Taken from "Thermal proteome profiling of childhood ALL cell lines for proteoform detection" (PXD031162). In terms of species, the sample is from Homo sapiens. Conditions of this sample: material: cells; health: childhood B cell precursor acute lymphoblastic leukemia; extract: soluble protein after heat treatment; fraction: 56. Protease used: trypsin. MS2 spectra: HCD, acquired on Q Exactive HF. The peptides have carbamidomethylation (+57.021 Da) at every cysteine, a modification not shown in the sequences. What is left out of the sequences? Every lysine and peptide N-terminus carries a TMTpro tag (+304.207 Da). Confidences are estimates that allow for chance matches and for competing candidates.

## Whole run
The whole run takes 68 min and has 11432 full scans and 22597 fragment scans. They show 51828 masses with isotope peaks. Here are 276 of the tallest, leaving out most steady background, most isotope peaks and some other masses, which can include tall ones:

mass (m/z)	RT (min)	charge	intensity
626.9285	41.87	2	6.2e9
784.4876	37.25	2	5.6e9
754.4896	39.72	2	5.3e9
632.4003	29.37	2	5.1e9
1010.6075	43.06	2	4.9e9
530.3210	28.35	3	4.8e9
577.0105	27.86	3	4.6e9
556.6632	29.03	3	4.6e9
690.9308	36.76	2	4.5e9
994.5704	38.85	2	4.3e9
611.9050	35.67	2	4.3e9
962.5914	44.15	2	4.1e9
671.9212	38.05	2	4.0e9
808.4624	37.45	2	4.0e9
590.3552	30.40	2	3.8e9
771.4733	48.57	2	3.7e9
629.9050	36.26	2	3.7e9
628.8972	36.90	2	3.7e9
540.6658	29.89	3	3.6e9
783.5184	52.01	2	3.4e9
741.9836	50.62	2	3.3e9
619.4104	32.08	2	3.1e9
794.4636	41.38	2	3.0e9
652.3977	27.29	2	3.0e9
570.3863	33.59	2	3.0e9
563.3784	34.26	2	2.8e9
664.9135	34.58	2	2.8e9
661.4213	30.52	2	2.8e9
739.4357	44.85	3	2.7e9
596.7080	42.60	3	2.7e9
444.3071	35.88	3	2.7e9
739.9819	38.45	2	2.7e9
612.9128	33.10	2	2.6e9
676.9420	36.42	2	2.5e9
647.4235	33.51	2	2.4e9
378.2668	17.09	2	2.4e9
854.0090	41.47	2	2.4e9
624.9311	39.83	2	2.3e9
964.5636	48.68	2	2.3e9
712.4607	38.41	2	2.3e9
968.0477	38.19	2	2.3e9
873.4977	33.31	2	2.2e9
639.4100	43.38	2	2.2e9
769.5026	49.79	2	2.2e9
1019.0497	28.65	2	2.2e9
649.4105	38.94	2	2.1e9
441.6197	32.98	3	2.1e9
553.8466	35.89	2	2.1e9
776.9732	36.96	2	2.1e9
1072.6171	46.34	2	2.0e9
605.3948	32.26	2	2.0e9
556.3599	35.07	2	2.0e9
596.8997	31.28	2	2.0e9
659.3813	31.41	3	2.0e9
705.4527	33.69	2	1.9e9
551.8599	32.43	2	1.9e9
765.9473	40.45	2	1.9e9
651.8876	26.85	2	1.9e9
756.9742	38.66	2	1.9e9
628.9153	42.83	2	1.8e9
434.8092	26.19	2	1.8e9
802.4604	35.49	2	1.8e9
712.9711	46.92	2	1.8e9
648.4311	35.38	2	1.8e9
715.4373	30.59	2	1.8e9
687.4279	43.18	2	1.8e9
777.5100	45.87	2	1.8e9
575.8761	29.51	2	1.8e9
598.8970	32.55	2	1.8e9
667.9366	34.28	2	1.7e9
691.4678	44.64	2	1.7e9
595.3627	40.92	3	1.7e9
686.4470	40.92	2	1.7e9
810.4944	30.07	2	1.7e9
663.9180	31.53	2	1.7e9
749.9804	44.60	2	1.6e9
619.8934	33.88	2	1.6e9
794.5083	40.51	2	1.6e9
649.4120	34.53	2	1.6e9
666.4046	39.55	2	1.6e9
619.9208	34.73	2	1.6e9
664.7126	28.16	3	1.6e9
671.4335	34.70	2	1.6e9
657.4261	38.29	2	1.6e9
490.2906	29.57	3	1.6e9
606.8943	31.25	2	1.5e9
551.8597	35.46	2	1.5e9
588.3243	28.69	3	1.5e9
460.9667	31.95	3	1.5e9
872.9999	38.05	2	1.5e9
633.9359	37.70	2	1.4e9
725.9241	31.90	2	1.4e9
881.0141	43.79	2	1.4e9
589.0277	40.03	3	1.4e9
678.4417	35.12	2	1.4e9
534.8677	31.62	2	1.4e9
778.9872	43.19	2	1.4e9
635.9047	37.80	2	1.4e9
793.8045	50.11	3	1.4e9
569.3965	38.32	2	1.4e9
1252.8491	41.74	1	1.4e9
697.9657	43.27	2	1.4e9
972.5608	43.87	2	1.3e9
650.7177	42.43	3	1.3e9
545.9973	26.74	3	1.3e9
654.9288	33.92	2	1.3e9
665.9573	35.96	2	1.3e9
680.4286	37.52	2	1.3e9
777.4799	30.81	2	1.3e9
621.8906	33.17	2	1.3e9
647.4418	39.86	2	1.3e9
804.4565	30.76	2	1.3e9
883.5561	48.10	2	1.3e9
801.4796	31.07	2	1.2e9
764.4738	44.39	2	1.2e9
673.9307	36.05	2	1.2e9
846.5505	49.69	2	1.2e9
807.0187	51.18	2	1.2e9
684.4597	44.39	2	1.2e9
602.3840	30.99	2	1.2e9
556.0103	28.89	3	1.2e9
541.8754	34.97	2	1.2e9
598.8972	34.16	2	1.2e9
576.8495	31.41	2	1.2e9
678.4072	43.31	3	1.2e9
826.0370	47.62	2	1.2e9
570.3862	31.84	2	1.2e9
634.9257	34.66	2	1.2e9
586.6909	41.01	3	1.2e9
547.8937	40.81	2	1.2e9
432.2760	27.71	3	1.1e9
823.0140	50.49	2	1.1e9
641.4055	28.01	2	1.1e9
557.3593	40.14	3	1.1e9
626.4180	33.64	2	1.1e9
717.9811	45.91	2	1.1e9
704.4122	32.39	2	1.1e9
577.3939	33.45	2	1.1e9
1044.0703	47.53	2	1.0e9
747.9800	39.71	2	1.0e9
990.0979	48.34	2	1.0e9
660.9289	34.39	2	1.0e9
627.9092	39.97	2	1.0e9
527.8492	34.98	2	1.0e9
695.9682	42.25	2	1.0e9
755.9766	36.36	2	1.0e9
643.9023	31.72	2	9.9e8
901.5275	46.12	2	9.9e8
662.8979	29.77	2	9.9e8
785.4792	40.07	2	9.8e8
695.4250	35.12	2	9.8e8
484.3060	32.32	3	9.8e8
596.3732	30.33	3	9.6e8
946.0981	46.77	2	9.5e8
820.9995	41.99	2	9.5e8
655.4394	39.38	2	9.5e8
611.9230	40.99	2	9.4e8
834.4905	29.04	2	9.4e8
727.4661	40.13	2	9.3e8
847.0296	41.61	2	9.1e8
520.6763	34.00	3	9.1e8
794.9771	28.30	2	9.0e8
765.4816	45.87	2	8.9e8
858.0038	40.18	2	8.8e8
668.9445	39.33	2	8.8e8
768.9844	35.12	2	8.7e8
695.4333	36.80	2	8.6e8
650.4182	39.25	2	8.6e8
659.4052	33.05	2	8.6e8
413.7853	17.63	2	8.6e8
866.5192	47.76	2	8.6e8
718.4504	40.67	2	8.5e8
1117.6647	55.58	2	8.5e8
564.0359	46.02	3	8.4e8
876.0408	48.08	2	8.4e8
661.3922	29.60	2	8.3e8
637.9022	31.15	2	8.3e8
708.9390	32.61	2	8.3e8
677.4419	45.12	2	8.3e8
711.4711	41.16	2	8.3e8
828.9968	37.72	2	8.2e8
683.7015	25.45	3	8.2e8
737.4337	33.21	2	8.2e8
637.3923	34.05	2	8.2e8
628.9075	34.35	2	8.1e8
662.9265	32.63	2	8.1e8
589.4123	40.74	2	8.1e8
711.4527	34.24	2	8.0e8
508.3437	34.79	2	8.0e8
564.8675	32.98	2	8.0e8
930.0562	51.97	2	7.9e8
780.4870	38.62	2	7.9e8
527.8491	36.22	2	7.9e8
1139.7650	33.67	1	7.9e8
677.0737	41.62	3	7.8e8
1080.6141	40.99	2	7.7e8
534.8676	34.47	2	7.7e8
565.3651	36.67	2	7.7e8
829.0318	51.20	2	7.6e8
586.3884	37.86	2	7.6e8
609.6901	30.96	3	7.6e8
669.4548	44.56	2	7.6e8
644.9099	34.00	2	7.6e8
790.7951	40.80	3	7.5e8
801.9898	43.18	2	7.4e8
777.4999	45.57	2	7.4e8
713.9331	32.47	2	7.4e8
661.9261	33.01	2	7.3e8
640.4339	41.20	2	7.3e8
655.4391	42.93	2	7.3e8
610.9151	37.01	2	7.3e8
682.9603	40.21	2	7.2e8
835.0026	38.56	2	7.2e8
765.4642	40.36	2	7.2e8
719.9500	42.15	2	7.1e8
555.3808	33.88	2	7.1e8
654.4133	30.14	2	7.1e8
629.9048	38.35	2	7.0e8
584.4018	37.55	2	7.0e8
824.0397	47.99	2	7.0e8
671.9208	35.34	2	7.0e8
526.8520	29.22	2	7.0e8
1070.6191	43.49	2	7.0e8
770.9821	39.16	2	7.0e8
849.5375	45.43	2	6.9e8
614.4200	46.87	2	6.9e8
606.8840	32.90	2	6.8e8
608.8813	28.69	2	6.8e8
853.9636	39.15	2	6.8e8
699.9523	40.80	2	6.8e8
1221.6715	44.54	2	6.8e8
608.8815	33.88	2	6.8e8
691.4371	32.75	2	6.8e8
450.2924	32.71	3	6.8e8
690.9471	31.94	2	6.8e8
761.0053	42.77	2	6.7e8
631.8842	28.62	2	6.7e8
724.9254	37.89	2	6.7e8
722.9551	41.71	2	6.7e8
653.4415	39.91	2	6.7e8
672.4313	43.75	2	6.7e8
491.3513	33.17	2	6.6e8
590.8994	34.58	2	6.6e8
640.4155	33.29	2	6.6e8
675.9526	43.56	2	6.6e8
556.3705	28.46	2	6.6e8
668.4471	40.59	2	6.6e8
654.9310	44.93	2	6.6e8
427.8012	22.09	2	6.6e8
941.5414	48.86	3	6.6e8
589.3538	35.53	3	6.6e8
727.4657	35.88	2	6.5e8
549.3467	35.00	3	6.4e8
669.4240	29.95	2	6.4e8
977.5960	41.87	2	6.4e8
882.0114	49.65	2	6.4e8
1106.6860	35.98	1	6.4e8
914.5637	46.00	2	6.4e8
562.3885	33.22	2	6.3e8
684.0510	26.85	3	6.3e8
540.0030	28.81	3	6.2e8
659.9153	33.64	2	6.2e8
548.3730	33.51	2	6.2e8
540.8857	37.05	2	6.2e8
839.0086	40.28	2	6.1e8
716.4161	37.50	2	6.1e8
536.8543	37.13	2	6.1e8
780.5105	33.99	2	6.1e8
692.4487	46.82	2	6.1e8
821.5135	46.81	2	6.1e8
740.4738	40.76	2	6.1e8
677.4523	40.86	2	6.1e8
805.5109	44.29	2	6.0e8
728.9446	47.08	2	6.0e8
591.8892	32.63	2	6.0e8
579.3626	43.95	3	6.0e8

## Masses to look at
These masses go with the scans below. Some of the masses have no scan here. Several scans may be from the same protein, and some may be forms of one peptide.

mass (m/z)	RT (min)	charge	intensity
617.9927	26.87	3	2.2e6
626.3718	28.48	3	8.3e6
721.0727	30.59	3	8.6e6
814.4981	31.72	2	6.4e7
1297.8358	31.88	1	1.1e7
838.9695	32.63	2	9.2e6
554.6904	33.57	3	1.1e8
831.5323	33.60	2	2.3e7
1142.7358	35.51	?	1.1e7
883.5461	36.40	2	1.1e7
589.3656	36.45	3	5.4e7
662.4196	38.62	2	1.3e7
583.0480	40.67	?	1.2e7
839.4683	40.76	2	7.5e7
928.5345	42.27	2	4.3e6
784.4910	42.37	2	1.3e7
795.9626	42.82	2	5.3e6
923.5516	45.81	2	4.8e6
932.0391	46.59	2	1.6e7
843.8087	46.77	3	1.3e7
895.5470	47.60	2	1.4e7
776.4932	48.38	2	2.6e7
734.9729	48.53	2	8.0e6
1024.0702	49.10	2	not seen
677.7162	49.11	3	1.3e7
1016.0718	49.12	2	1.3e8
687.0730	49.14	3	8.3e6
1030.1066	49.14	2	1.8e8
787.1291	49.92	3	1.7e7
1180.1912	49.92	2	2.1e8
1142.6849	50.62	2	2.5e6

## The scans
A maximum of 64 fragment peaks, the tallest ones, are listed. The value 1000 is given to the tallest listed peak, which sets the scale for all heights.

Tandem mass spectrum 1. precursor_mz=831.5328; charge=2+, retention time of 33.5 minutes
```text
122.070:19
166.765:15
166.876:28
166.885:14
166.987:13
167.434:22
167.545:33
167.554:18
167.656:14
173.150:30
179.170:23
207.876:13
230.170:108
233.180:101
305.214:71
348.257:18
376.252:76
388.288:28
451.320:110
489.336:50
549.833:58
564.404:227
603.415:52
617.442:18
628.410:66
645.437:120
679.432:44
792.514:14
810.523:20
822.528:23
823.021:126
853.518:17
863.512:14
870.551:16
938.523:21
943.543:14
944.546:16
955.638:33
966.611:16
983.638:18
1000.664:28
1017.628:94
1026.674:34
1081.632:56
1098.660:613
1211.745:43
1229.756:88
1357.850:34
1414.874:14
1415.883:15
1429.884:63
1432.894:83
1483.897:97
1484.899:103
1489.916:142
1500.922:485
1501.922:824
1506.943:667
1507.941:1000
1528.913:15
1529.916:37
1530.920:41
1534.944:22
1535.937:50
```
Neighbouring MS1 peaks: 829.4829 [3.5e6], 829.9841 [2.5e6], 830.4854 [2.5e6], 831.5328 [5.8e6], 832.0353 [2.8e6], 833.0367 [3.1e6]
Assigned peaks: 451.320 -> y1 +K, 564.404 -> y2 +L, 679.432 -> y3 +D, 792.514 -> y4 +I, 1017.628 -> y6 +PQ, 376.252 -> b1 +A, 489.336 -> b2 +I, 645.437 -> b3 +R, 870.551 -> b5 +PQ, 983.638 -> b6 +I, 1098.660 -> b7 +D, 549.833 -> b7²⁺, 1211.745 -> b8 +L, 628.410 -> b3-NH3, 853.518 -> b5-NH3, 966.611 -> b6-NH3, 1081.632 -> b7-NH3, 348.257 -> a1, 617.442 -> a3, 955.638 -> a6, 822.528 -> precursor-H2O²⁺, 823.021 -> precursor-NH3²⁺, 305.214 -> tag ion
Peptide: AIRPQIDLK
Conf.: 0.99

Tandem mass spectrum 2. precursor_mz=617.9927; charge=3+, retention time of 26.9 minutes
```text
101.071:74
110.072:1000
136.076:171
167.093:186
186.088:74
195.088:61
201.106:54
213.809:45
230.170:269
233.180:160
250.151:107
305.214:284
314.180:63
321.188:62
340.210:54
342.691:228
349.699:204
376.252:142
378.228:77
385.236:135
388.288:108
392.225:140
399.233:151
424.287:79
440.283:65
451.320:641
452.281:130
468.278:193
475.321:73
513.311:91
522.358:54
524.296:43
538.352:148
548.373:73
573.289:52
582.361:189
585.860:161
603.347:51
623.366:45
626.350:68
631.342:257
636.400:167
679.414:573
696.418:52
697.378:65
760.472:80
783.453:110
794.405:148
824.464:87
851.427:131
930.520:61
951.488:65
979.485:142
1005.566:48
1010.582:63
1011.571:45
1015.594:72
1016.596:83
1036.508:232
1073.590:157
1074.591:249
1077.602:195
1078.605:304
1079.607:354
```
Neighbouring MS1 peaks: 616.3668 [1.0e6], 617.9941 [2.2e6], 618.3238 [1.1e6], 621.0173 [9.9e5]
Assigned peaks: 451.320 -> y1 +K, 538.352 -> y2 +S, 696.418 -> y4 +AS, 783.453 -> y5 +S, 573.289 -> y8²⁺ +M(ox)QS, 376.252 -> b1 +A, 851.427 -> b5, 979.485 -> b6 +Q, 951.488 -> a6, 101.071 -> Q immonium, 305.214 -> tag ion
Peptide: AQAEM(ox)QSSASSK at M+3
Conf.: 0.90

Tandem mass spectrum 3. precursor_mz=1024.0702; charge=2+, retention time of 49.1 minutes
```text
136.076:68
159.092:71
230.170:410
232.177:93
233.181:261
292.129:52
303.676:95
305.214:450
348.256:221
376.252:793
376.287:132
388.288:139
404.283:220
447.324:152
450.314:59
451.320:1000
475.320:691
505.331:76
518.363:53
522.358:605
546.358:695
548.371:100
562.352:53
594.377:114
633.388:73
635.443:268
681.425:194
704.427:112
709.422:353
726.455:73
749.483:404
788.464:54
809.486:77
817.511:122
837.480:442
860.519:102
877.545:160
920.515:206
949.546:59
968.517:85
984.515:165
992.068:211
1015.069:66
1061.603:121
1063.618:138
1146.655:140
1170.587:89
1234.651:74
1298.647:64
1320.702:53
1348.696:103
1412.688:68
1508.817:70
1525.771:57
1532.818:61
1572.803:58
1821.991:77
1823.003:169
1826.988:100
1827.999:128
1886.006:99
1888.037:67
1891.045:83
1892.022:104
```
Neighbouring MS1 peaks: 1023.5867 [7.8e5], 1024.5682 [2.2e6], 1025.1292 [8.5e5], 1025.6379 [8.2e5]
Assigned peaks: 451.320 -> y1 +K, 522.358 -> y2 +A, 635.443 -> y3 +L, 749.483 -> y4 +N, 877.545 -> y5 +Q, 1063.618 -> y6 +W, 1572.803 -> y10, 376.252 -> b1 +A, 475.320 -> b2 +V, 546.358 -> b3 +A, 709.422 -> b4 +Y, 837.480 -> b5 +Q, 984.515 -> b6 +M(ox), 1170.587 -> b7 +W, 1298.647 -> b8 +Q, 1412.688 -> b9 +N, 1525.771 -> b10 +L, 505.331 -> y2-NH3, 860.519 -> y5-NH3, 1146.655 -> y7-CH4SO, 1508.817 -> y10-CH4SO, 920.515 -> b6-CH4SO, 1234.651 -> b8-CH4SO, 1348.696 -> b9-CH4SO, 1532.818 -> b11-CH4SO, 348.256 -> a1, 447.324 -> a2, 518.363 -> a3, 681.425 -> a4, 809.486 -> a5, 992.068 -> precursor-CH4SO²⁺, 1015.069 -> precursor-H2O²⁺, 292.129 -> int. YQ, 136.076 -> Y immonium, 159.092 -> W immonium, 305.214 -> tag ion
Peptide: AVAYQM(ox)WQNLAK
Conf.: 0.99

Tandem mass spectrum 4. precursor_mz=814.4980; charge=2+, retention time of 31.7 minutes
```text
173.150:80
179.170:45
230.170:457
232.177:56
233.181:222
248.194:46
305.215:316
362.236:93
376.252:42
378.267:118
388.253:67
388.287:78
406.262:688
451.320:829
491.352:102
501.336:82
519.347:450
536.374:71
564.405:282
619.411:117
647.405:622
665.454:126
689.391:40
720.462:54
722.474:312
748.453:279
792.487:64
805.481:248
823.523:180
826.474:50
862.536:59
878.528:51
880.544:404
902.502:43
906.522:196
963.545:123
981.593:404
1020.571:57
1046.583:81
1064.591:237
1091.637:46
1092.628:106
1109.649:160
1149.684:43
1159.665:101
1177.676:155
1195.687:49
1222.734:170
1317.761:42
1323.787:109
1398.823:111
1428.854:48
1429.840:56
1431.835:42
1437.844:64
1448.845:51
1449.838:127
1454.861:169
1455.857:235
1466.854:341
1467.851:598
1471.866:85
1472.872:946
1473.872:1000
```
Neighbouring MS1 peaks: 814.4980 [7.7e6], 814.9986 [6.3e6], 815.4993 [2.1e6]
Assigned peaks: 451.320 -> y1 +K, 564.405 -> y2 +L, 665.454 -> y3 +T, 722.474 -> y4 +G, 823.523 -> y5 +T, 880.544 -> y6 +G, 981.593 -> y7 +T, 1109.649 -> y8 +Q, 1222.734 -> y9 +L, 406.262 -> b1 +T, 519.347 -> b2 +L, 647.405 -> b3 +Q, 748.453 -> b4 +T, 805.481 -> b5 +G, 906.522 -> b6 +T, 963.545 -> b7 +G, 1064.591 -> b8 +T, 1177.676 -> b9 +L, 862.536 -> y6-H2O, 1091.637 -> y8-H2O, 1092.628 -> y8-NH3, 501.336 -> b2-H2O, 1046.583 -> b8-H2O, 1159.665 -> b9-H2O, 378.267 -> a1, 491.352 -> a2, 619.411 -> a3, 720.462 -> a4, 878.528 -> a6, 1149.684 -> a9, 305.215 -> tag ion
Peptide: TLQTGTGTLK
Conf.: 0.99

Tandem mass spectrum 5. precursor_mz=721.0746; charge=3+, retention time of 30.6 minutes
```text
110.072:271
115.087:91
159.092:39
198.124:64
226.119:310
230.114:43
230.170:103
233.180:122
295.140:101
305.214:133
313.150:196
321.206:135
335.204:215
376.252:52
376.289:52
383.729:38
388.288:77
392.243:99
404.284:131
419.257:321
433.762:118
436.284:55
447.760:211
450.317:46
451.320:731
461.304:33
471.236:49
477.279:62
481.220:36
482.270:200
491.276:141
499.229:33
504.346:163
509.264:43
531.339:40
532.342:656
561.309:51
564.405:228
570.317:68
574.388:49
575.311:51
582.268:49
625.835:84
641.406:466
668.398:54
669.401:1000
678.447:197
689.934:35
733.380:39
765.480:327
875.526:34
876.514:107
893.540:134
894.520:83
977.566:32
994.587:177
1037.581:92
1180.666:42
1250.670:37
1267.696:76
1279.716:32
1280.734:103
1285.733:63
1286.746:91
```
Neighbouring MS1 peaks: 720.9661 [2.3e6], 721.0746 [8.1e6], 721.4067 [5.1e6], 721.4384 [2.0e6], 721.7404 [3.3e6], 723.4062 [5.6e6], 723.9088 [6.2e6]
Assigned peaks: 451.320 -> y1 +K, 564.405 -> y2 +I, 678.447 -> y3 +N, 765.480 -> y4 +S, 893.540 -> y5 +Q, 994.587 -> y6 +T, 1180.666 -> y7 +W, 1267.696 -> y8 +S, 419.257 -> b1 +N, 532.342 -> b2 +L, 669.401 -> b3 +H, 335.204 -> b3²⁺, 383.729 -> b4²⁺ +P, 894.520 -> b5 +Q, 447.760 -> b5²⁺, 491.276 -> b6²⁺ +S, 875.526 -> y5-H2O, 977.566 -> y6-NH3, 482.270 -> b6-H2O²⁺, 575.311 -> b7-H2O²⁺, 1250.670 -> b8-H2O, 625.835 -> b8-H2O²⁺, 733.380 -> b10-H2O²⁺, 504.346 -> a2, 641.406 -> a3, 198.124 -> int. PQ-CO, 226.119 -> int. PQ, 230.114 -> int. TQ, 295.140 -> int. PQS-H2O, 313.150 -> int. PQS, 499.229 -> int. PQSW, 110.072 -> H immonium, 159.092 -> W immonium, 305.214 -> tag ion
Peptide: NLHPQSWTQSNIK
Conf.: 0.99

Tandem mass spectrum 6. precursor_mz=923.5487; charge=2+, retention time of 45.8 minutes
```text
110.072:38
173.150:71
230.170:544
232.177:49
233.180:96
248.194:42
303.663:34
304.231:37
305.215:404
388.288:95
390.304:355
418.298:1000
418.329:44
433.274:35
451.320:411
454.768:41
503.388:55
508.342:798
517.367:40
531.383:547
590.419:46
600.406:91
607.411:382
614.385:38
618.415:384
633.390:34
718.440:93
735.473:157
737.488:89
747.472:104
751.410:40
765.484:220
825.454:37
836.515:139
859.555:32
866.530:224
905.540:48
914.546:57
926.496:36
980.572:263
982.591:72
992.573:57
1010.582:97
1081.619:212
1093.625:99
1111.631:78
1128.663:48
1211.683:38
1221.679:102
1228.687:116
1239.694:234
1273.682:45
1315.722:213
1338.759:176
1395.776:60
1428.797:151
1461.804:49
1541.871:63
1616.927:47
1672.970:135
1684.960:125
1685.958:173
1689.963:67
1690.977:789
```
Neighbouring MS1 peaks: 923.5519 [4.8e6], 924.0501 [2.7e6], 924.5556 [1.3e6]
Assigned peaks: 451.320 -> y1 +K, 508.342 -> y2 +G, 607.411 -> y3 +V, 735.473 -> y4 +Q, 836.515 -> y5 +T, 980.572 -> y7 +GS, 1081.619 -> y8 +T, 1228.687 -> y9 +F, 1315.722 -> y10 +S, 1428.797 -> y11 +L, 418.298 -> b1 +L, 531.383 -> b2 +L, 618.415 -> b3 +S, 765.484 -> b4 +F, 866.530 -> b5 +T, 1010.582 -> b7 +GS, 1111.631 -> b8 +T, 1239.694 -> b9 +Q, 1338.759 -> b10 +V, 1395.776 -> b11 +G, 718.440 -> y4-NH3, 600.406 -> b3-H2O, 747.472 -> b4-H2O, 905.540 -> b6-H2O, 992.573 -> b7-H2O, 1093.625 -> b8-H2O, 1221.679 -> b9-H2O, 390.304 -> a1, 503.388 -> a2, 590.419 -> a3, 737.488 -> a4, 982.591 -> a7, 914.546 -> precursor-H2O²⁺, 305.215 -> tag ion
Peptide: LLSFTGSTQVGK
Conf.: 0.99

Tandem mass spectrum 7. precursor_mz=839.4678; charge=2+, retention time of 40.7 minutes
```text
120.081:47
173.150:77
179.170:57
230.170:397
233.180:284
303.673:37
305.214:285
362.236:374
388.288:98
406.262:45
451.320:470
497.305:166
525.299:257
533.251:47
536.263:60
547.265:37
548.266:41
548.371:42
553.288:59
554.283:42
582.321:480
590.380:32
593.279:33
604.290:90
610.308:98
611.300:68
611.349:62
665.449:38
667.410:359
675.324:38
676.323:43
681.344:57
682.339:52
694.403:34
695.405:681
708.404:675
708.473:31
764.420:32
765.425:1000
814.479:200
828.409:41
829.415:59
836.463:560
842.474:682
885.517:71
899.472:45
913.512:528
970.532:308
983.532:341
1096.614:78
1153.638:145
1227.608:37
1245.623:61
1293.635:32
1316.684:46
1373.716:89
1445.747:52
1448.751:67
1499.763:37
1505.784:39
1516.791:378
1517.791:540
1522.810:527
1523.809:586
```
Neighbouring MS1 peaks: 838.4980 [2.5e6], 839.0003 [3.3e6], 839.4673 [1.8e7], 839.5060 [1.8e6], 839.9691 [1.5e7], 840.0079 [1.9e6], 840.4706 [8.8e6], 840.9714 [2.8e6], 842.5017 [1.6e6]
Assigned peaks: 451.320 -> y1 +K, 611.349 -> y2 +C, 708.404 -> y3 +P, 765.425 -> y4 +G, 836.463 -> y5 +A, 983.532 -> y6 +F, 1096.614 -> y7 +L, 1153.638 -> y8 +G, 362.236 -> b1 +G, 525.299 -> b2 +Y, 582.321 -> b3 +G, 695.405 -> b4 +L, 842.474 -> b5 +F, 913.512 -> b6 +A, 970.532 -> b7 +G, 1227.608 -> b9 +PC, 497.305 -> a2, 667.410 -> a4, 814.479 -> a5, 885.517 -> a6, 120.081 -> F immonium, 305.214 -> tag ion
Peptide: GYGLFAGPCK
Conf.: 0.99

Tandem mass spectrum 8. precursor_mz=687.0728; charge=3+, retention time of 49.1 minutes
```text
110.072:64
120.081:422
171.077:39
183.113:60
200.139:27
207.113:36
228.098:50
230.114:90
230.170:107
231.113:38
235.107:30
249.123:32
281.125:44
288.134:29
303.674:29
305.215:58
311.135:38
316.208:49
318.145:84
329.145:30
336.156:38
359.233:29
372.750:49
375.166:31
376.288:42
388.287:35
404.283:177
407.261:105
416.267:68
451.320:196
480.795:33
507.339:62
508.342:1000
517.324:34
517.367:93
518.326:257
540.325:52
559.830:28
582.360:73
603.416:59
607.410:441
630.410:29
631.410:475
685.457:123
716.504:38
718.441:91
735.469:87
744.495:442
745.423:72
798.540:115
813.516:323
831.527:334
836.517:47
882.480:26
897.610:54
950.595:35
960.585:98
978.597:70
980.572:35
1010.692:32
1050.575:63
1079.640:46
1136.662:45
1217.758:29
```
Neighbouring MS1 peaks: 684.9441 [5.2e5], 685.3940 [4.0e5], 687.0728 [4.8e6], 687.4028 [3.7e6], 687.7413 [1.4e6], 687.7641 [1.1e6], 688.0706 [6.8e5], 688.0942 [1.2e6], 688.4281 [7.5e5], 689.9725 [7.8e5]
Against scan 6, this peptide measures about 213.11 Da heavier. The peaks in common include that scan's y1, y2, y3, y4, y5 and y7. Shifted by that mass: scan 6's b1 to 631.410 (b3 here), b2 to 744.495 (b4 here), b3 to 831.527 (b5 here), b4 to 978.597 (b6 here), b5 to 1079.640 (b7 here).
Assigned peaks: 451.320 -> y1 +K, 508.342 -> y2 +G, 607.410 -> y3 +V, 735.469 -> y4 +Q, 836.517 -> y5 +T, 980.572 -> y7 +GS, 404.283 -> b1 +V, 518.326 -> b2 +N, 631.410 -> b3 +L, 744.495 -> b4 +L, 831.527 -> b5 +S, 978.597 -> b6 +F, 1079.640 -> b7 +T, 1136.662 -> b8 +G, 718.441 -> y4-NH3, 813.516 -> b5-H2O, 960.585 -> b6-H2O, 376.288 -> a1, 603.416 -> a3, 716.504 -> a4, 950.595 -> a6, 207.113 -> int. SF-CO, 230.114 -> int. TQ, 231.113 -> int. FT-H2O, 235.107 -> int. SF, 249.123 -> int. FT, 318.145 -> int. SFT-H2O, 336.156 -> int. SFT, 120.081 -> F immonium, 305.215 -> tag ion
Peptide: VNLLSFTGSTQVGK
Conf.: 0.99
Apparently also in the isolation window: VLPALVIPAHYMK (3+), giving 517.367 -> b2, 582.360 -> y2, 685.457 -> b4, 745.423 -> y3, 798.540 -> b5, 882.480 -> y4, 897.610 -> b6, 1010.692 -> b7, 1050.575 -> y6

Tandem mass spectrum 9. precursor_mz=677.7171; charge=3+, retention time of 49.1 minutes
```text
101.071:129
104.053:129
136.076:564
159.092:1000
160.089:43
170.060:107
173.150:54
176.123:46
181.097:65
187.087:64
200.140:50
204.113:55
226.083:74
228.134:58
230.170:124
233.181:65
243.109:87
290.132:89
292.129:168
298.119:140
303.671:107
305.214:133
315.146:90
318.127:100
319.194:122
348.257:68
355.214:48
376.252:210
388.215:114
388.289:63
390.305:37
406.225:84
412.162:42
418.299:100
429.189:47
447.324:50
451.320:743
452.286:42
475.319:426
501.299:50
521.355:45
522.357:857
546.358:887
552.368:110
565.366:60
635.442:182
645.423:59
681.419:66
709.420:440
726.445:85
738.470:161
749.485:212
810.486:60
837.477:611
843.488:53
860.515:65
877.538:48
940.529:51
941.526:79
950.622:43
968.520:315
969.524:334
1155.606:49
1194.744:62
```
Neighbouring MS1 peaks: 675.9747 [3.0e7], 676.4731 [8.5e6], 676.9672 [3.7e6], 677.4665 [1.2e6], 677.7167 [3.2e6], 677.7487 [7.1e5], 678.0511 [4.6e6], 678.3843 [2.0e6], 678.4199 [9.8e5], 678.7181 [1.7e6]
Compared with scan 3, the neutral mass is about 16.00 Da lighter. Shared peaks include scan 3's b3, b4, b5, y1, y2, y3, y4 and y5. Moved by the same mass: that scan's b6 to 968.520.
Assigned peaks: 451.320 -> y1 +K, 522.357 -> y2 +A, 635.442 -> y3 +L, 749.485 -> y4 +N, 877.538 -> y5 +Q, 376.252 -> b1 +A, 475.319 -> b2 +V, 546.358 -> b3 +A, 709.420 -> b4 +Y, 837.477 -> b5 +Q, 968.520 -> b6 +M, 860.515 -> y5-NH3, 348.257 -> a1, 447.324 -> a2, 940.529 -> a6, 200.140 -> int. NL-CO, 228.134 -> int. NL, 243.109 -> int. QN, 290.132 -> int. MW-CO, 292.129 -> int. YQ, 315.146 -> int. WQ, 318.127 -> int. MW, 429.189 -> int. WQN, 101.071 -> Q immonium, 104.053 -> M immonium, 136.076 -> Y immonium, 159.092 -> W immonium, 305.214 -> tag ion, 969.524 -> b6+i
Peptide: AVAYQMWQNLAK
Conf.: 0.99

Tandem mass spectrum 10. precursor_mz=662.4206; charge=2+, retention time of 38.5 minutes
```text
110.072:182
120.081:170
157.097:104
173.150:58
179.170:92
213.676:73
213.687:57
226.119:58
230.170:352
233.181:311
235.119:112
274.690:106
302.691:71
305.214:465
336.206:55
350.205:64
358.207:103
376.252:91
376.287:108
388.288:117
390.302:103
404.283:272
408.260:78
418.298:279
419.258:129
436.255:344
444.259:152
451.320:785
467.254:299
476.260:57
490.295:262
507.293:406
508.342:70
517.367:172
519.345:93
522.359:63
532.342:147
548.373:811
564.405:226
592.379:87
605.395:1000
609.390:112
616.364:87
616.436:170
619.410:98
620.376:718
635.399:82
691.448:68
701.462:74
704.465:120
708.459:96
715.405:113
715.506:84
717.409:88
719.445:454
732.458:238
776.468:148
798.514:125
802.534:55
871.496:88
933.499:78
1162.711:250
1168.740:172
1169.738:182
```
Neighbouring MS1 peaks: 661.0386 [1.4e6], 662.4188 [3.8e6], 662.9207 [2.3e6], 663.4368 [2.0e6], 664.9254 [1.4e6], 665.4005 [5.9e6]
Assigned peaks: 451.320 -> y1 +K, 508.342 -> y2 +G, 605.395 -> y3 +P, 704.465 -> y4 +V, 436.255 -> b1 +M, 507.293 -> b2 +A, 620.376 -> b3 +L, 719.445 -> b4 +V, 408.260 -> a1, 592.379 -> a3, 691.448 -> a4, 305.214 -> tag ion
Peptide: MALVPGK
Conf.: 0.98
Apparently also in the isolation window: ANPQVGVAFPHIK (3+), giving 490.295 -> b2, 564.405 -> y2, 701.462 -> y3, 715.405 -> b4, 798.514 -> y4, 871.496 -> b6

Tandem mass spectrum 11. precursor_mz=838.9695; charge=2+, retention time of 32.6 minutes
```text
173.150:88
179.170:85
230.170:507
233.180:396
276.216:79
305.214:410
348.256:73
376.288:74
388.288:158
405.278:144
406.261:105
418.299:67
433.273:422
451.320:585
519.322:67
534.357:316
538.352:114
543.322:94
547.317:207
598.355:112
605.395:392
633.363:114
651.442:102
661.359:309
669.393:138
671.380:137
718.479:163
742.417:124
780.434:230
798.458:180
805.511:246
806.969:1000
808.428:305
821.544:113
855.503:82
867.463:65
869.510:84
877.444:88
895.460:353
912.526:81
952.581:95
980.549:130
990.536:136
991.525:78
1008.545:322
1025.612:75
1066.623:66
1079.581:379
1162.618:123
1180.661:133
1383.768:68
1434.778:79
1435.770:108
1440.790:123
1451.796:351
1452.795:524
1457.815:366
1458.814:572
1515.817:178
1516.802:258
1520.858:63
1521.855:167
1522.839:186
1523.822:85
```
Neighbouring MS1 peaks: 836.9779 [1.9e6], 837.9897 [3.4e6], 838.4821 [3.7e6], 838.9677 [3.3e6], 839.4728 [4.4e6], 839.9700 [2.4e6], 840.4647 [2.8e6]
Assigned peaks: 451.320 -> y1 +K, 598.355 -> y2 +M(ox), 669.393 -> y3 +A, 869.510 -> y5 +SL, 433.273 -> b1 +Q, 547.317 -> b2 +N, 661.359 -> b3 +N, 808.428 -> b4 +F, 895.460 -> b5 +S, 1008.545 -> b6 +L, 1079.581 -> b7 +A, 534.357 -> y2-CH4SO, 605.395 -> y3-CH4SO, 718.479 -> y4-CH4SO, 805.511 -> y5-CH4SO, 952.581 -> y6-CH4SO, 1066.623 -> y7-CH4SO, 1180.661 -> y8-CH4SO, 877.444 -> b5-H2O, 990.536 -> b6-H2O, 991.525 -> b6-NH3, 1162.618 -> b8-CH4SO, 405.278 -> a1, 519.322 -> a2, 633.363 -> a3, 780.434 -> a4, 867.463 -> a5, 980.549 -> a6, 806.969 -> precursor-CH4SO²⁺, 305.214 -> tag ion
Peptide: QNNFSLAM(ox)K
Conf.: 0.99
Apparently also in the isolation window: THQALGILSK (2+), giving 538.352 -> y2, 543.322 -> b2, 671.380 -> b3, 742.417 -> b4, 821.544 -> y5, 855.503 -> b5, 912.526 -> b6, 1025.612 -> b7

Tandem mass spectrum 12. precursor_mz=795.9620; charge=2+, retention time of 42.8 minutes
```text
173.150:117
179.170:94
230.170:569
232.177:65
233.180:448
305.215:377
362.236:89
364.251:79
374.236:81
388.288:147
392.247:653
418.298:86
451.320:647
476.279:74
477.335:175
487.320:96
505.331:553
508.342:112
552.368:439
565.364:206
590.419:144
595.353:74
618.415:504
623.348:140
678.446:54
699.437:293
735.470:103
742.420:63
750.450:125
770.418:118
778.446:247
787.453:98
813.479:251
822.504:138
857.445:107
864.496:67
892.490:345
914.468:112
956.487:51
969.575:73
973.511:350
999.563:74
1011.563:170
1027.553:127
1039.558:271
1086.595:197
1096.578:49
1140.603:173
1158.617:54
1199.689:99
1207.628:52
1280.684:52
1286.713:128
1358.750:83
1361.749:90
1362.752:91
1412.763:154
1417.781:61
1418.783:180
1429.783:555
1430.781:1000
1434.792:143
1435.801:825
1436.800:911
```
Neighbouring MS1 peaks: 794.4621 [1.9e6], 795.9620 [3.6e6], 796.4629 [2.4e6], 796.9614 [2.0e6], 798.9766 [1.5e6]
Assigned peaks: 451.320 -> y1 +K, 552.368 -> y2 +T, 699.437 -> y3 +F, 813.479 -> y4 +N, 973.511 -> y5 +C, 1086.595 -> y6 +L, 1199.689 -> y7 +L, 392.247 -> b1 +S, 505.331 -> b2 +L, 618.415 -> b3 +L, 778.446 -> b4 +C, 892.490 -> b5 +N, 1039.558 -> b6 +F, 1140.603 -> b7 +T, 956.487 -> y5-NH3, 487.320 -> b2-H2O, 364.251 -> a1, 477.335 -> a2, 590.419 -> a3, 750.450 -> a4, 864.496 -> a5, 1011.563 -> a6, 787.453 -> precursor-NH3²⁺, 305.215 -> tag ion
Peptide: SLLCNFTK
Conf.: 0.99

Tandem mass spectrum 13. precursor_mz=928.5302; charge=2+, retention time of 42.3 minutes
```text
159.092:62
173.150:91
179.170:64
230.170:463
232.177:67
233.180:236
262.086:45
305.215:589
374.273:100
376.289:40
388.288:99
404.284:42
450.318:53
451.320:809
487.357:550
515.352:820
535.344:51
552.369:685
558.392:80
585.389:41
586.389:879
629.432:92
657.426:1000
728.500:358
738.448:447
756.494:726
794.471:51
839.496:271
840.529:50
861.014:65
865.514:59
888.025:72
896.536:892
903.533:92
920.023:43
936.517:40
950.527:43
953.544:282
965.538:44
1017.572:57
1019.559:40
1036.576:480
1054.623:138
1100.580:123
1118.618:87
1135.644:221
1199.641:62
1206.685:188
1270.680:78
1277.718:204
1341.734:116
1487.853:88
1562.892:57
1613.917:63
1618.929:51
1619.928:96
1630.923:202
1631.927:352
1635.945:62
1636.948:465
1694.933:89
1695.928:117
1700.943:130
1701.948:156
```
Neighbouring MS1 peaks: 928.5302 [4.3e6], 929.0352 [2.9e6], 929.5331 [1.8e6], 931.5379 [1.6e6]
Assigned peaks: 451.320 -> y1 +K, 552.369 -> y2 +T, 738.448 -> y3 +W, 839.496 -> y4 +T, 953.544 -> y5 +N, 1100.580 -> y6 +M(ox), 1199.641 -> y7 +V, 1270.680 -> y8 +A, 515.352 -> b2 +PI, 586.389 -> b3 +A, 657.426 -> b4 +A, 756.494 -> b5 +V, 903.533 -> b6 +M(ox), 1017.572 -> b7 +N, 1118.618 -> b8 +T, 535.344 -> y2-NH3, 936.517 -> y5-NH3, 1036.576 -> y6-CH4SO, 1135.644 -> y7-CH4SO, 1206.685 -> y8-CH4SO, 1277.718 -> y9-CH4SO, 1054.623 -> b8-CH4SO, 374.273 -> a1, 487.357 -> a2, 558.392 -> a3, 629.432 -> a4, 728.500 -> a5, 896.536 -> precursor-CH4SO²⁺, 920.023 -> precursor-NH3²⁺, 262.086 -> int. M(ox)N, 159.092 -> W immonium, 305.215 -> tag ion
Peptide: PIAAVM(ox)NTWTK
Conf.: 0.99

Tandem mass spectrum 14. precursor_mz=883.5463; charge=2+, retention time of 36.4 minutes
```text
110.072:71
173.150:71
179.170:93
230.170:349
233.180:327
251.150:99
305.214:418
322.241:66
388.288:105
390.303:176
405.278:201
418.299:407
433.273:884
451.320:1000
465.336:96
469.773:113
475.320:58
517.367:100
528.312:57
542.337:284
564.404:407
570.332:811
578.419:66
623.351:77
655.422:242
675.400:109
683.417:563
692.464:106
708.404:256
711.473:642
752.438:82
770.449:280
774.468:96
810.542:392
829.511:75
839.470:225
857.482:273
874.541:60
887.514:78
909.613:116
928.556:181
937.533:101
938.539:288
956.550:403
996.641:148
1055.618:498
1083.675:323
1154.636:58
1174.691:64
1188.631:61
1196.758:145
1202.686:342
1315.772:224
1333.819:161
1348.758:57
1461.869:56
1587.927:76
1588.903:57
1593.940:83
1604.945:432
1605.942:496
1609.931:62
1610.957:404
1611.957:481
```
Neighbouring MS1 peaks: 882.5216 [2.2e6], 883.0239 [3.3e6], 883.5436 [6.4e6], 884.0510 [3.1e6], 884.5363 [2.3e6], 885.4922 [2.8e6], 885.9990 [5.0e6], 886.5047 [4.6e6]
Assigned peaks: 451.320 -> y1 +K, 564.404 -> y2 +I, 711.473 -> y3 +F, 810.542 -> y4 +V, 909.613 -> y5 +V, 996.641 -> y6 +S, 1083.675 -> y7 +S, 542.337 -> y7²⁺, 1196.758 -> y8 +L, 1333.819 -> y9 +H, 433.273 -> b1 +Q, 570.332 -> b2 +H, 683.417 -> b3 +L, 770.449 -> b4 +S, 857.482 -> b5 +S, 956.550 -> b6 +V, 1055.618 -> b7 +V, 528.312 -> b7²⁺, 1202.686 -> b8 +F, 1315.772 -> b9 +I, 752.438 -> b4-H2O, 839.470 -> b5-H2O, 938.539 -> b6-H2O, 469.773 -> b6-H2O²⁺, 405.278 -> a1, 655.422 -> a3, 928.556 -> a6, 1174.691 -> a8, 874.541 -> precursor-H2O²⁺, 251.150 -> int. HL, 110.072 -> H immonium, 305.214 -> tag ion
Peptide: QHLSSVVFIK
Conf.: 0.99

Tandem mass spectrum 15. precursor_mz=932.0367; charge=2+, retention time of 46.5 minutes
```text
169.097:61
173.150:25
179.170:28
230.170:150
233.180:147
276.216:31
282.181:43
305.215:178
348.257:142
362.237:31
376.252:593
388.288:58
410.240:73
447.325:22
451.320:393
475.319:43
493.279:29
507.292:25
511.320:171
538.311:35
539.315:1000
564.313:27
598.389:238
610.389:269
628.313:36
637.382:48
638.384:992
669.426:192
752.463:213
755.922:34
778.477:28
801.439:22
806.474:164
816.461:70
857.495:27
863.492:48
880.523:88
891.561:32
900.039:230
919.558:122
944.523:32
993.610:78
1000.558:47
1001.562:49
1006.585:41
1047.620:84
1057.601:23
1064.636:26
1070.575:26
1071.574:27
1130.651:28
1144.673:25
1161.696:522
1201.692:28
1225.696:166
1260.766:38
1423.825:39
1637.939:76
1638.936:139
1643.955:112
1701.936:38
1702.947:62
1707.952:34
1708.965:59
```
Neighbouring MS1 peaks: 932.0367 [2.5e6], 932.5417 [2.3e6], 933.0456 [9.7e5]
Assigned peaks: 451.320 -> y1 +K, 598.389 -> y2 +F, 669.426 -> y3 +A, 816.461 -> y4 +M(ox), 944.523 -> y5 +Q, 1057.601 -> y6 +L, 1225.696 -> y8 +PA, 376.252 -> b1 +A, 539.315 -> b2 +Y, 638.384 -> b3 +V, 806.474 -> b5 +PA, 919.558 -> b6 +L, 1047.620 -> b7 +Q, 752.463 -> y4-CH4SO, 880.523 -> y5-CH4SO, 993.610 -> y6-CH4SO, 1064.636 -> y7-CH4SO, 1161.696 -> y8-CH4SO, 1260.766 -> y9-CH4SO, 1423.825 -> y10-CH4SO, 1130.651 -> b8-CH4SO, 1201.692 -> b9-CH4SO, 348.257 -> a1, 511.320 -> a2, 610.389 -> a3, 778.477 -> a5, 891.561 -> a6, 900.039 -> precursor-CH4SO²⁺, 169.097 -> int. PA, 282.181 -> int. PAL, 410.240 -> int. PALQ, 628.313 -> int. PALQM(ox)A, 305.215 -> tag ion
Peptide: AYVPALQM(ox)AFK
Conf.: 0.99

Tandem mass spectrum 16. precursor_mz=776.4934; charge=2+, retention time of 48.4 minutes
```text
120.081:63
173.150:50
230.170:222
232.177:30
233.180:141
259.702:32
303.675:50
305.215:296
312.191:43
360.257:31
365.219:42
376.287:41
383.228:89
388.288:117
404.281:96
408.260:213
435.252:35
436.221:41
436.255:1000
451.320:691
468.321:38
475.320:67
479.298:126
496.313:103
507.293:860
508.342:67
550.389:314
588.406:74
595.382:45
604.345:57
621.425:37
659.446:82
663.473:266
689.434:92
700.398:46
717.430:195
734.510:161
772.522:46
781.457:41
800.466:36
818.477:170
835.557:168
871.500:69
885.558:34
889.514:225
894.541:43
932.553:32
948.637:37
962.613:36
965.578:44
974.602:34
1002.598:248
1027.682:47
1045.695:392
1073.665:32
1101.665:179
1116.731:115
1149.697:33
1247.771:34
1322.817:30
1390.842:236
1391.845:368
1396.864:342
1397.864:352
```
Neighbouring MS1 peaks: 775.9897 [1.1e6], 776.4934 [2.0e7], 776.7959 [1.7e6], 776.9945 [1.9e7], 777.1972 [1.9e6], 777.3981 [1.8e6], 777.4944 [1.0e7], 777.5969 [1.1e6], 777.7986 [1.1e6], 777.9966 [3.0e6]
Assigned peaks: 451.320 -> y1 +K, 550.389 -> y2 +V, 663.473 -> y3 +L, 734.510 -> y4 +A, 835.557 -> y5 +T, 948.637 -> y6 +L, 1045.695 -> y7 +P, 1116.731 -> y8 +A, 436.255 -> b1 +M, 507.293 -> b2 +A, 604.345 -> b3 +P, 717.430 -> b4 +L, 818.477 -> b5 +T, 889.514 -> b6 +A, 1002.598 -> b7 +L, 1101.665 -> b8 +V, 1027.682 -> y7-H2O, 800.466 -> b5-H2O, 871.500 -> b6-H2O, 408.260 -> a1, 479.298 -> a2, 689.434 -> a4, 974.602 -> a7, 1073.665 -> a8, 312.191 -> int. PLT, 383.228 -> int. APLT, 496.313 -> int. PLTAL, 595.382 -> int. PLTALV, 305.215 -> tag ion
Peptide: MAPLTALVK
Conf.: 0.99

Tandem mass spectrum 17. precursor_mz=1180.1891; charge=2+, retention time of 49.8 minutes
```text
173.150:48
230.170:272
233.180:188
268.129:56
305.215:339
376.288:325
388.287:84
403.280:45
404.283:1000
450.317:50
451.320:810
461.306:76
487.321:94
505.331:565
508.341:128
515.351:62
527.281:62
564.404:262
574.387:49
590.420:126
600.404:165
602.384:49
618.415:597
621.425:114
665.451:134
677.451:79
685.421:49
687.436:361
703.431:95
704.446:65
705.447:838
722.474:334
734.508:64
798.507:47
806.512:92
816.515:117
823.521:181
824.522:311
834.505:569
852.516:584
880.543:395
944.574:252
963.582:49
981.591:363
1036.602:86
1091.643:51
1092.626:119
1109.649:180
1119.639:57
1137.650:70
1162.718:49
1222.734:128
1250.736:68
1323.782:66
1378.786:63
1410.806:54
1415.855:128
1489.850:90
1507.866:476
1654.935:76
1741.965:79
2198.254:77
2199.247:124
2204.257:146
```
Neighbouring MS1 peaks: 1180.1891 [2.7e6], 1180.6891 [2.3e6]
Compared with scan 4, this peptide measures about 731.38 Da heavier. Recurring here: scan 4's y2, y3, y4, y5, y6, y7, y8 and y9. Moved by the same mass: that scan's b1 to 1137.650 (b8 here), b2 to 1250.736 (b9 here), b3 to 1378.786 (b10 here).
Assigned peaks: 451.320 -> y1 +K, 564.404 -> y2 +L, 665.451 -> y3 +T, 722.474 -> y4 +G, 823.521 -> y5 +T, 880.543 -> y6 +G, 981.591 -> y7 +T, 1109.649 -> y8 +Q, 1222.734 -> y9 +L, 1323.782 -> y10 +T, 1410.806 -> y11 +S, 1507.866 -> y12 +P, 1654.935 -> y13 +F, 1741.965 -> y14 +S, 404.283 -> b1 +V, 505.331 -> b2 +T, 618.415 -> b3 +L, 705.447 -> b4 +S, 852.516 -> b5 +F, 1036.602 -> b7 +PS, 1137.650 -> b8 +T, 1250.736 -> b9 +L, 1378.786 -> b10 +Q, 963.582 -> y7-H2O, 1091.643 -> y8-H2O, 1092.626 -> y8-NH3, 1489.850 -> y12-H2O, 487.321 -> b2-H2O, 600.404 -> b3-H2O, 687.436 -> b4-H2O, 834.505 -> b5-H2O, 1119.639 -> b8-H2O, 376.288 -> a1, 590.420 -> a3, 677.451 -> a4, 824.522 -> a5, 527.281 -> int. PSTLQ, 305.215 -> tag ion
Peptide: VTLSFPSTLQTGTGTLK
Conf.: 0.99

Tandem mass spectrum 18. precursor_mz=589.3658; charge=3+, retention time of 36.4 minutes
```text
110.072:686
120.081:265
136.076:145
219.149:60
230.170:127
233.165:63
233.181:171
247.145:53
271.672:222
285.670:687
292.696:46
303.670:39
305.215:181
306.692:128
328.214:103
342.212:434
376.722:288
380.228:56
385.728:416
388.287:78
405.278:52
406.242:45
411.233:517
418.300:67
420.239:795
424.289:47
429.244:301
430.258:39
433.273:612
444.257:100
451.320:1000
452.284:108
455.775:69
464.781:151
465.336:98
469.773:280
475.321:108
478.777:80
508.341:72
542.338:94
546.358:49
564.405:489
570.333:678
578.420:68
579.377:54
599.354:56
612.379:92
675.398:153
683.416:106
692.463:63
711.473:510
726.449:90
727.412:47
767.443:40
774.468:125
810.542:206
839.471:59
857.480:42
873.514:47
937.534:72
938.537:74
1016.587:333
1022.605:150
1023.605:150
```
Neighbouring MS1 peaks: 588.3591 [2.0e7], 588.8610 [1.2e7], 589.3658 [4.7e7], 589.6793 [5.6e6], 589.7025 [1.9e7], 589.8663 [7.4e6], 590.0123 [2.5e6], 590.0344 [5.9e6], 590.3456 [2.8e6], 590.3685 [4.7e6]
The same neutral mass as scan 14, at another charge and at about the same time. Recurring here: scan 14's b2, b3, b5, y1, y2, y3, y4 and y7²⁺.
Assigned peaks: 451.320 -> y1 +K, 564.405 -> y2 +I, 711.473 -> y3 +F, 810.542 -> y4 +V, 542.338 -> y7²⁺ +SSV, 433.273 -> b1 +Q, 570.333 -> b2 +H, 285.670 -> b2²⁺, 683.416 -> b3 +L, 342.212 -> b3²⁺, 385.728 -> b4²⁺ +S, 857.480 -> b5 +S, 429.244 -> b5²⁺, 478.777 -> b6²⁺ +V, 376.722 -> b4-H2O²⁺, 839.471 -> b5-H2O, 420.239 -> b5-H2O²⁺, 938.537 -> b6-H2O, 469.773 -> b6-H2O²⁺, 405.278 -> a1, 219.149 -> int. VF-CO, 247.145 -> int. VF, 110.072 -> H immonium, 120.081 -> F immonium, 305.215 -> tag ion
Peptide: QHLSSVVFIK
Conf.: 0.99

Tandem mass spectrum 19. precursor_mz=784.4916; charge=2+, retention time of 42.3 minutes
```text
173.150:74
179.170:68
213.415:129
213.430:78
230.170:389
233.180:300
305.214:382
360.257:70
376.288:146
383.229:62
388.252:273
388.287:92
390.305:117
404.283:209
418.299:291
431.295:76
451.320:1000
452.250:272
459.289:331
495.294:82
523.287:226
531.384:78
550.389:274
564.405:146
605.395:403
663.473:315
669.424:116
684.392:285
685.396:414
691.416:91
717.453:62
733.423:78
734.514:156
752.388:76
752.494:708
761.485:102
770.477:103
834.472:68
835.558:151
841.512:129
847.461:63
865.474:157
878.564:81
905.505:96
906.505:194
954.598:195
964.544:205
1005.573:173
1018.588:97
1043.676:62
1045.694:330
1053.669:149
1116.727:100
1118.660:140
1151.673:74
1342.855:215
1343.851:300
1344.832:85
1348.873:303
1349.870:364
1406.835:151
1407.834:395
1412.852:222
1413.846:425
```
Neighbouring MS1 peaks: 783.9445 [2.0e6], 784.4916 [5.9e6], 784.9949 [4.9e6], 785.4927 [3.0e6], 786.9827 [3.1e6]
Relative to scan 16, the neutral mass is about 16.00 Da heavier. Recurring here: that scan's y1, y2, y3, y4, y5, y7 and y8. Shifted by that mass: that scan's b1 to 452.250, b2 to 523.287, b4 to 733.423, b5 to 834.472, b6 to 905.505.
Assigned peaks: 451.320 -> y1 +K, 550.389 -> y2 +V, 663.473 -> y3 +L, 734.514 -> y4 +A, 835.558 -> y5 +T, 1045.694 -> y7 +PL, 1116.727 -> y8 +A, 452.250 -> b1 +M(ox), 523.287 -> b2 +A, 733.423 -> b4 +PL, 834.472 -> b5 +T, 905.505 -> b6 +A, 1018.588 -> b7 +L, 459.289 -> b2-CH4SO, 669.424 -> b4-CH4SO, 770.477 -> b5-CH4SO, 841.512 -> b6-CH4SO, 954.598 -> b7-CH4SO, 1053.669 -> b8-CH4SO, 495.294 -> a2, 752.494 -> precursor-CH4SO²⁺, 383.229 -> int. APLT, 305.214 -> tag ion
Peptide: M(ox)APLTALVK
Conf.: 0.99

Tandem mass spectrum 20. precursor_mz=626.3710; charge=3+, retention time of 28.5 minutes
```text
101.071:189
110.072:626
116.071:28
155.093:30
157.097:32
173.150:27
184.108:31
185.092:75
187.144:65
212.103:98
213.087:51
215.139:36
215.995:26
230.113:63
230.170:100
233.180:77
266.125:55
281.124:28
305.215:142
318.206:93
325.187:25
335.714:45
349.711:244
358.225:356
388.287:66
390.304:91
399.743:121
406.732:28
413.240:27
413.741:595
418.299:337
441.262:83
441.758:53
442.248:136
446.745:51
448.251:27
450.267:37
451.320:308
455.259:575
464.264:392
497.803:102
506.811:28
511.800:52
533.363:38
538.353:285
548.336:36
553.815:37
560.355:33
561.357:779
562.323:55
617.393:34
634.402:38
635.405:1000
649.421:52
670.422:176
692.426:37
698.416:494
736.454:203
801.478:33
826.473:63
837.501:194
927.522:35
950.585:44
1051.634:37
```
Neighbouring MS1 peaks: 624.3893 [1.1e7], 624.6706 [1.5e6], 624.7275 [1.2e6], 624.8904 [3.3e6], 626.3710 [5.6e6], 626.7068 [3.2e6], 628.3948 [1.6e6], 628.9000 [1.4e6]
Assigned peaks: 451.320 -> y1 +K, 538.353 -> y2 +S, 635.405 -> y3 +P, 318.206 -> y3²⁺, 736.454 -> y4 +T, 837.501 -> y5 +T, 950.585 -> y6 +I, 1051.634 -> y7 +T, 418.299 -> b1 +I, 561.357 -> b2 +E(me), 698.416 -> b3 +H, 349.711 -> b3²⁺, 826.473 -> b4 +Q, 413.741 -> b4²⁺, 927.522 -> b5 +T, 464.264 -> b5²⁺, 617.393 -> y3-H2O, 455.259 -> b5-H2O²⁺, 511.800 -> b6-H2O²⁺, 562.323 -> b7-H2O²⁺, 390.304 -> a1, 533.363 -> a2, 670.422 -> a3, 157.097 -> int. PS-CO, 185.092 -> int. PS, 187.144 -> int. TI-CO, 212.103 -> int. QT-H2O, 215.139 -> int. TI, 230.113 -> int. QT, 266.125 -> int. HQ, 281.124 -> int. E(me)H, 413.240 -> int. ITTP, 101.071 -> Q immonium, 110.072 -> H immonium, 305.215 -> tag ion
Peptide: IE(me)HQTITTPSK
Conf.: 0.90

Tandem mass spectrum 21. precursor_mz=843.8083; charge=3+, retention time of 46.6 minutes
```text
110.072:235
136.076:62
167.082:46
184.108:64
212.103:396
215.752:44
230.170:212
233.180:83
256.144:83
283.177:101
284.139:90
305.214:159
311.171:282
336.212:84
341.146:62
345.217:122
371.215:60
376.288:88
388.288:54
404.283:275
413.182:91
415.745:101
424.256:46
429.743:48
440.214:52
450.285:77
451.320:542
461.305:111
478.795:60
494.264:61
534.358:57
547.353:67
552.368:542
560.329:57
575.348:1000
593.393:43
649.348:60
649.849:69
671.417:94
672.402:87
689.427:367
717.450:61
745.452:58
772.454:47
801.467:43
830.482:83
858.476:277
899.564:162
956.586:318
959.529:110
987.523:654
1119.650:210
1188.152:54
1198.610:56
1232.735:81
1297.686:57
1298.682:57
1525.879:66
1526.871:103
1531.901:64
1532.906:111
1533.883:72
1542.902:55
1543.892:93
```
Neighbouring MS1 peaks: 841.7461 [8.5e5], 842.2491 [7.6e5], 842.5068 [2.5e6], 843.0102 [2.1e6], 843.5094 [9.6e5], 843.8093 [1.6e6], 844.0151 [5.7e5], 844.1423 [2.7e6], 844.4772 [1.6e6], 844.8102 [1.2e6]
Assigned peaks: none made
Peptide: unidentified

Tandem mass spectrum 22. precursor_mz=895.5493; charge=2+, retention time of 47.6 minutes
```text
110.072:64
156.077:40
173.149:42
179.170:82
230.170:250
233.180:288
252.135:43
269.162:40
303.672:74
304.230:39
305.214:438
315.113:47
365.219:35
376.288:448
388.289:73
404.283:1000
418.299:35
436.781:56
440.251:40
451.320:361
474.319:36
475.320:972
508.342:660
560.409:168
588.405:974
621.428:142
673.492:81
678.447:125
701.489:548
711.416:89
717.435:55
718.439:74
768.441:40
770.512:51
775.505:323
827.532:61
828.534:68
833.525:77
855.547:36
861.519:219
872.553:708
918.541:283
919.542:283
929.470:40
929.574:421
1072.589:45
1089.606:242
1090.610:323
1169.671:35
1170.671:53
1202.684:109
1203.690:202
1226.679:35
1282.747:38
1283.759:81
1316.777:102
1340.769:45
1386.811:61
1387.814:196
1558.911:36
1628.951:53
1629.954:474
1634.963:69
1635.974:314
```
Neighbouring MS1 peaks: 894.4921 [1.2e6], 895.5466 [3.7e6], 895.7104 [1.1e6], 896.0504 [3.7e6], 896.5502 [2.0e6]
Assigned peaks: 451.320 -> y1 +K, 508.342 -> y2 +G, 621.428 -> y3 +L, 678.447 -> y4 +G, 775.505 -> y5 +P, 872.553 -> y6 +P, 436.781 -> y6²⁺, 929.574 -> y7 +G, 1089.606 -> y8 +C, 1202.684 -> y9 +L, 1386.811 -> y11 +AL, 404.283 -> b1 +V, 475.320 -> b2 +A, 588.405 -> b3 +L, 701.489 -> b4 +L, 861.519 -> b5 +C, 918.541 -> b6 +G, 1169.671 -> b9 +PPG, 1282.747 -> b10 +L, 376.288 -> a1, 560.409 -> a3, 673.492 -> a4, 833.525 -> a5, 252.135 -> int. GPP, 315.113 -> int. CGP, 365.219 -> int. PPGL, 305.214 -> tag ion, 919.542 -> b6+i, 1090.610 -> y8+i
Peptide: VALLCGPPGLGK
Conf.: 0.99

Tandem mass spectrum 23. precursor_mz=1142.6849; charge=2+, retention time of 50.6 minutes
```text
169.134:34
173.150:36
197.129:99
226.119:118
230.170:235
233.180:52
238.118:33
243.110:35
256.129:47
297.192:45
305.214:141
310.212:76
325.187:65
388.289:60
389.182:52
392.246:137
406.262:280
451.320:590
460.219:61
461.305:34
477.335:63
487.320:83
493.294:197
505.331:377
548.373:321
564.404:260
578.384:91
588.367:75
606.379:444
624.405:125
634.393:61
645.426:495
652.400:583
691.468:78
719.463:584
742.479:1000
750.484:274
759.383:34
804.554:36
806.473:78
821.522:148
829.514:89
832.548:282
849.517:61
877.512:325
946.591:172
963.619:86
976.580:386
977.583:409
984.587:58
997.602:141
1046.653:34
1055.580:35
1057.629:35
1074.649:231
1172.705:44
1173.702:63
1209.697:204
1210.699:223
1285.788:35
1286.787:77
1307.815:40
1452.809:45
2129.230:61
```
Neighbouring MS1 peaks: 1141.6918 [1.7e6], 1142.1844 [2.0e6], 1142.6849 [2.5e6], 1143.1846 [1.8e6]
Assigned peaks: 451.320 -> y1 +K, 564.404 -> y2 +L, 750.484 -> y3 +W, 821.522 -> y4 +A, 984.587 -> y5 +Y, 1209.697 -> y7 +PQ, 392.246 -> b1 +S, 493.294 -> b2 +T, 606.379 -> b3 +L, 719.463 -> b4 +L, 832.548 -> b5 +I, 946.591 -> b6 +N, 1074.649 -> b7 +Q, 588.367 -> b3-H2O, 1057.629 -> b7-NH3, 578.384 -> a3, 691.468 -> a4, 804.554 -> a5, 1046.653 -> a7, 389.182 -> int. PQY, 460.219 -> int. PQYA, 759.383 -> int. PQYAWL, 305.214 -> tag ion, 1210.699 -> y7+i
Peptide: STLLINQPQYAWLK at M+1
Conf.: 0.90

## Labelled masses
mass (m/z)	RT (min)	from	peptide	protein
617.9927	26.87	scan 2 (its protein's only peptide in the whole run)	AQAEM(ox)QSSASSK at M+3	NAV2 (rests on one peptide)
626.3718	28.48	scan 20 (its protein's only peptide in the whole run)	IE(me)HQTITTPSK	RFC3 (rests on one peptide)
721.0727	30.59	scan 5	NLHPQSWTQSNIK	LARS2
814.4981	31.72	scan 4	TLQTGTGTLK	NPEPPS (or a close relative)
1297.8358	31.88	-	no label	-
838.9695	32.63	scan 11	QNNFSLAM(ox)K	PRKDC
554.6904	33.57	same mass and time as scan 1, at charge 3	AIRPQIDLK	PRKDC
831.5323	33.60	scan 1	AIRPQIDLK	PRKDC
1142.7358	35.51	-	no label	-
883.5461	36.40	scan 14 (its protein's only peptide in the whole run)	QHLSSVVFIK	EEF1E1 (rests on one peptide)
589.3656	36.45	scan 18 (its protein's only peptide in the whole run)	QHLSSVVFIK	EEF1E1 (rests on one peptide)
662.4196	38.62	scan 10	MALVPGK	LARS2
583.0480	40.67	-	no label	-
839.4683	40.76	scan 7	GYGLFAGPCK	PRKDC
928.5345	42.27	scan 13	PIAAVM(ox)NTWTK	NPEPPS
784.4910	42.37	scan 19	M(ox)APLTALVK	PRKDC
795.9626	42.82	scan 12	SLLCNFTK	PRKDC
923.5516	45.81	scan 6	LLSFTGSTQVGK	ALDH7A1
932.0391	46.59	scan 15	AYVPALQM(ox)AFK	PRKDC
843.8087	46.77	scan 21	no label	-
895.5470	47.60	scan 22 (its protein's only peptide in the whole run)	VALLCGPPGLGK	CHTF18 (rests on one peptide)
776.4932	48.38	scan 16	MAPLTALVK	PRKDC
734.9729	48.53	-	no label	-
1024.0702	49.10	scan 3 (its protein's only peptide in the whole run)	AVAYQM(ox)WQNLAK	MZB1 (rests on one peptide)
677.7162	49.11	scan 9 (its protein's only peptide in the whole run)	AVAYQMWQNLAK	MZB1 (rests on one peptide)
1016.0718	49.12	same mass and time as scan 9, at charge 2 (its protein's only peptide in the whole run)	AVAYQMWQNLAK	MZB1 (rests on one peptide)
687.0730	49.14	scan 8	VNLLSFTGSTQVGK	ALDH7A1
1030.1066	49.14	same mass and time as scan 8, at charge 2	VNLLSFTGSTQVGK	ALDH7A1
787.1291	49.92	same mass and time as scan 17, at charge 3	VTLSFPSTLQTGTGTLK	NPEPPS (or a close relative)
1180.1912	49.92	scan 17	VTLSFPSTLQTGTGTLK	NPEPPS (or a close relative)
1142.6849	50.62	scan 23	STLLINQPQYAWLK at M+1	ALDH7A1

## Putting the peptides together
- Scans 1, 7, 11, 12, 15, 16 and 19: 6 peptides of DNA-dependent protein kinase catalytic subunit (PRKDC, P78527). These scans cover residues 229-236, 255-263, 365-374, 747-757, 2094-2102 and 3249-3257 of its 4128 residues.
- Scans 4, 13 and 17: 3 peptides of Puromycin-sensitive aminopeptidase (NPEPPS, P55786). These scans cover residues 129-145 and 489-499 of its 919 residues. 2 of the peptides could also come from a close relative.
- Scans 5 and 10: 2 peptides of Leucine--tRNA ligase, mitochondrial (LARS2, Q15031). These scans cover residues 143-155 and 333-339 of its 903 residues.
- Scans 6, 8 and 23: 3 peptides of Alpha-aminoadipic semialdehyde dehydrogenase (ALDH7A1, P49419). These scans cover residues 30-43 and 267-280 of its 539 residues.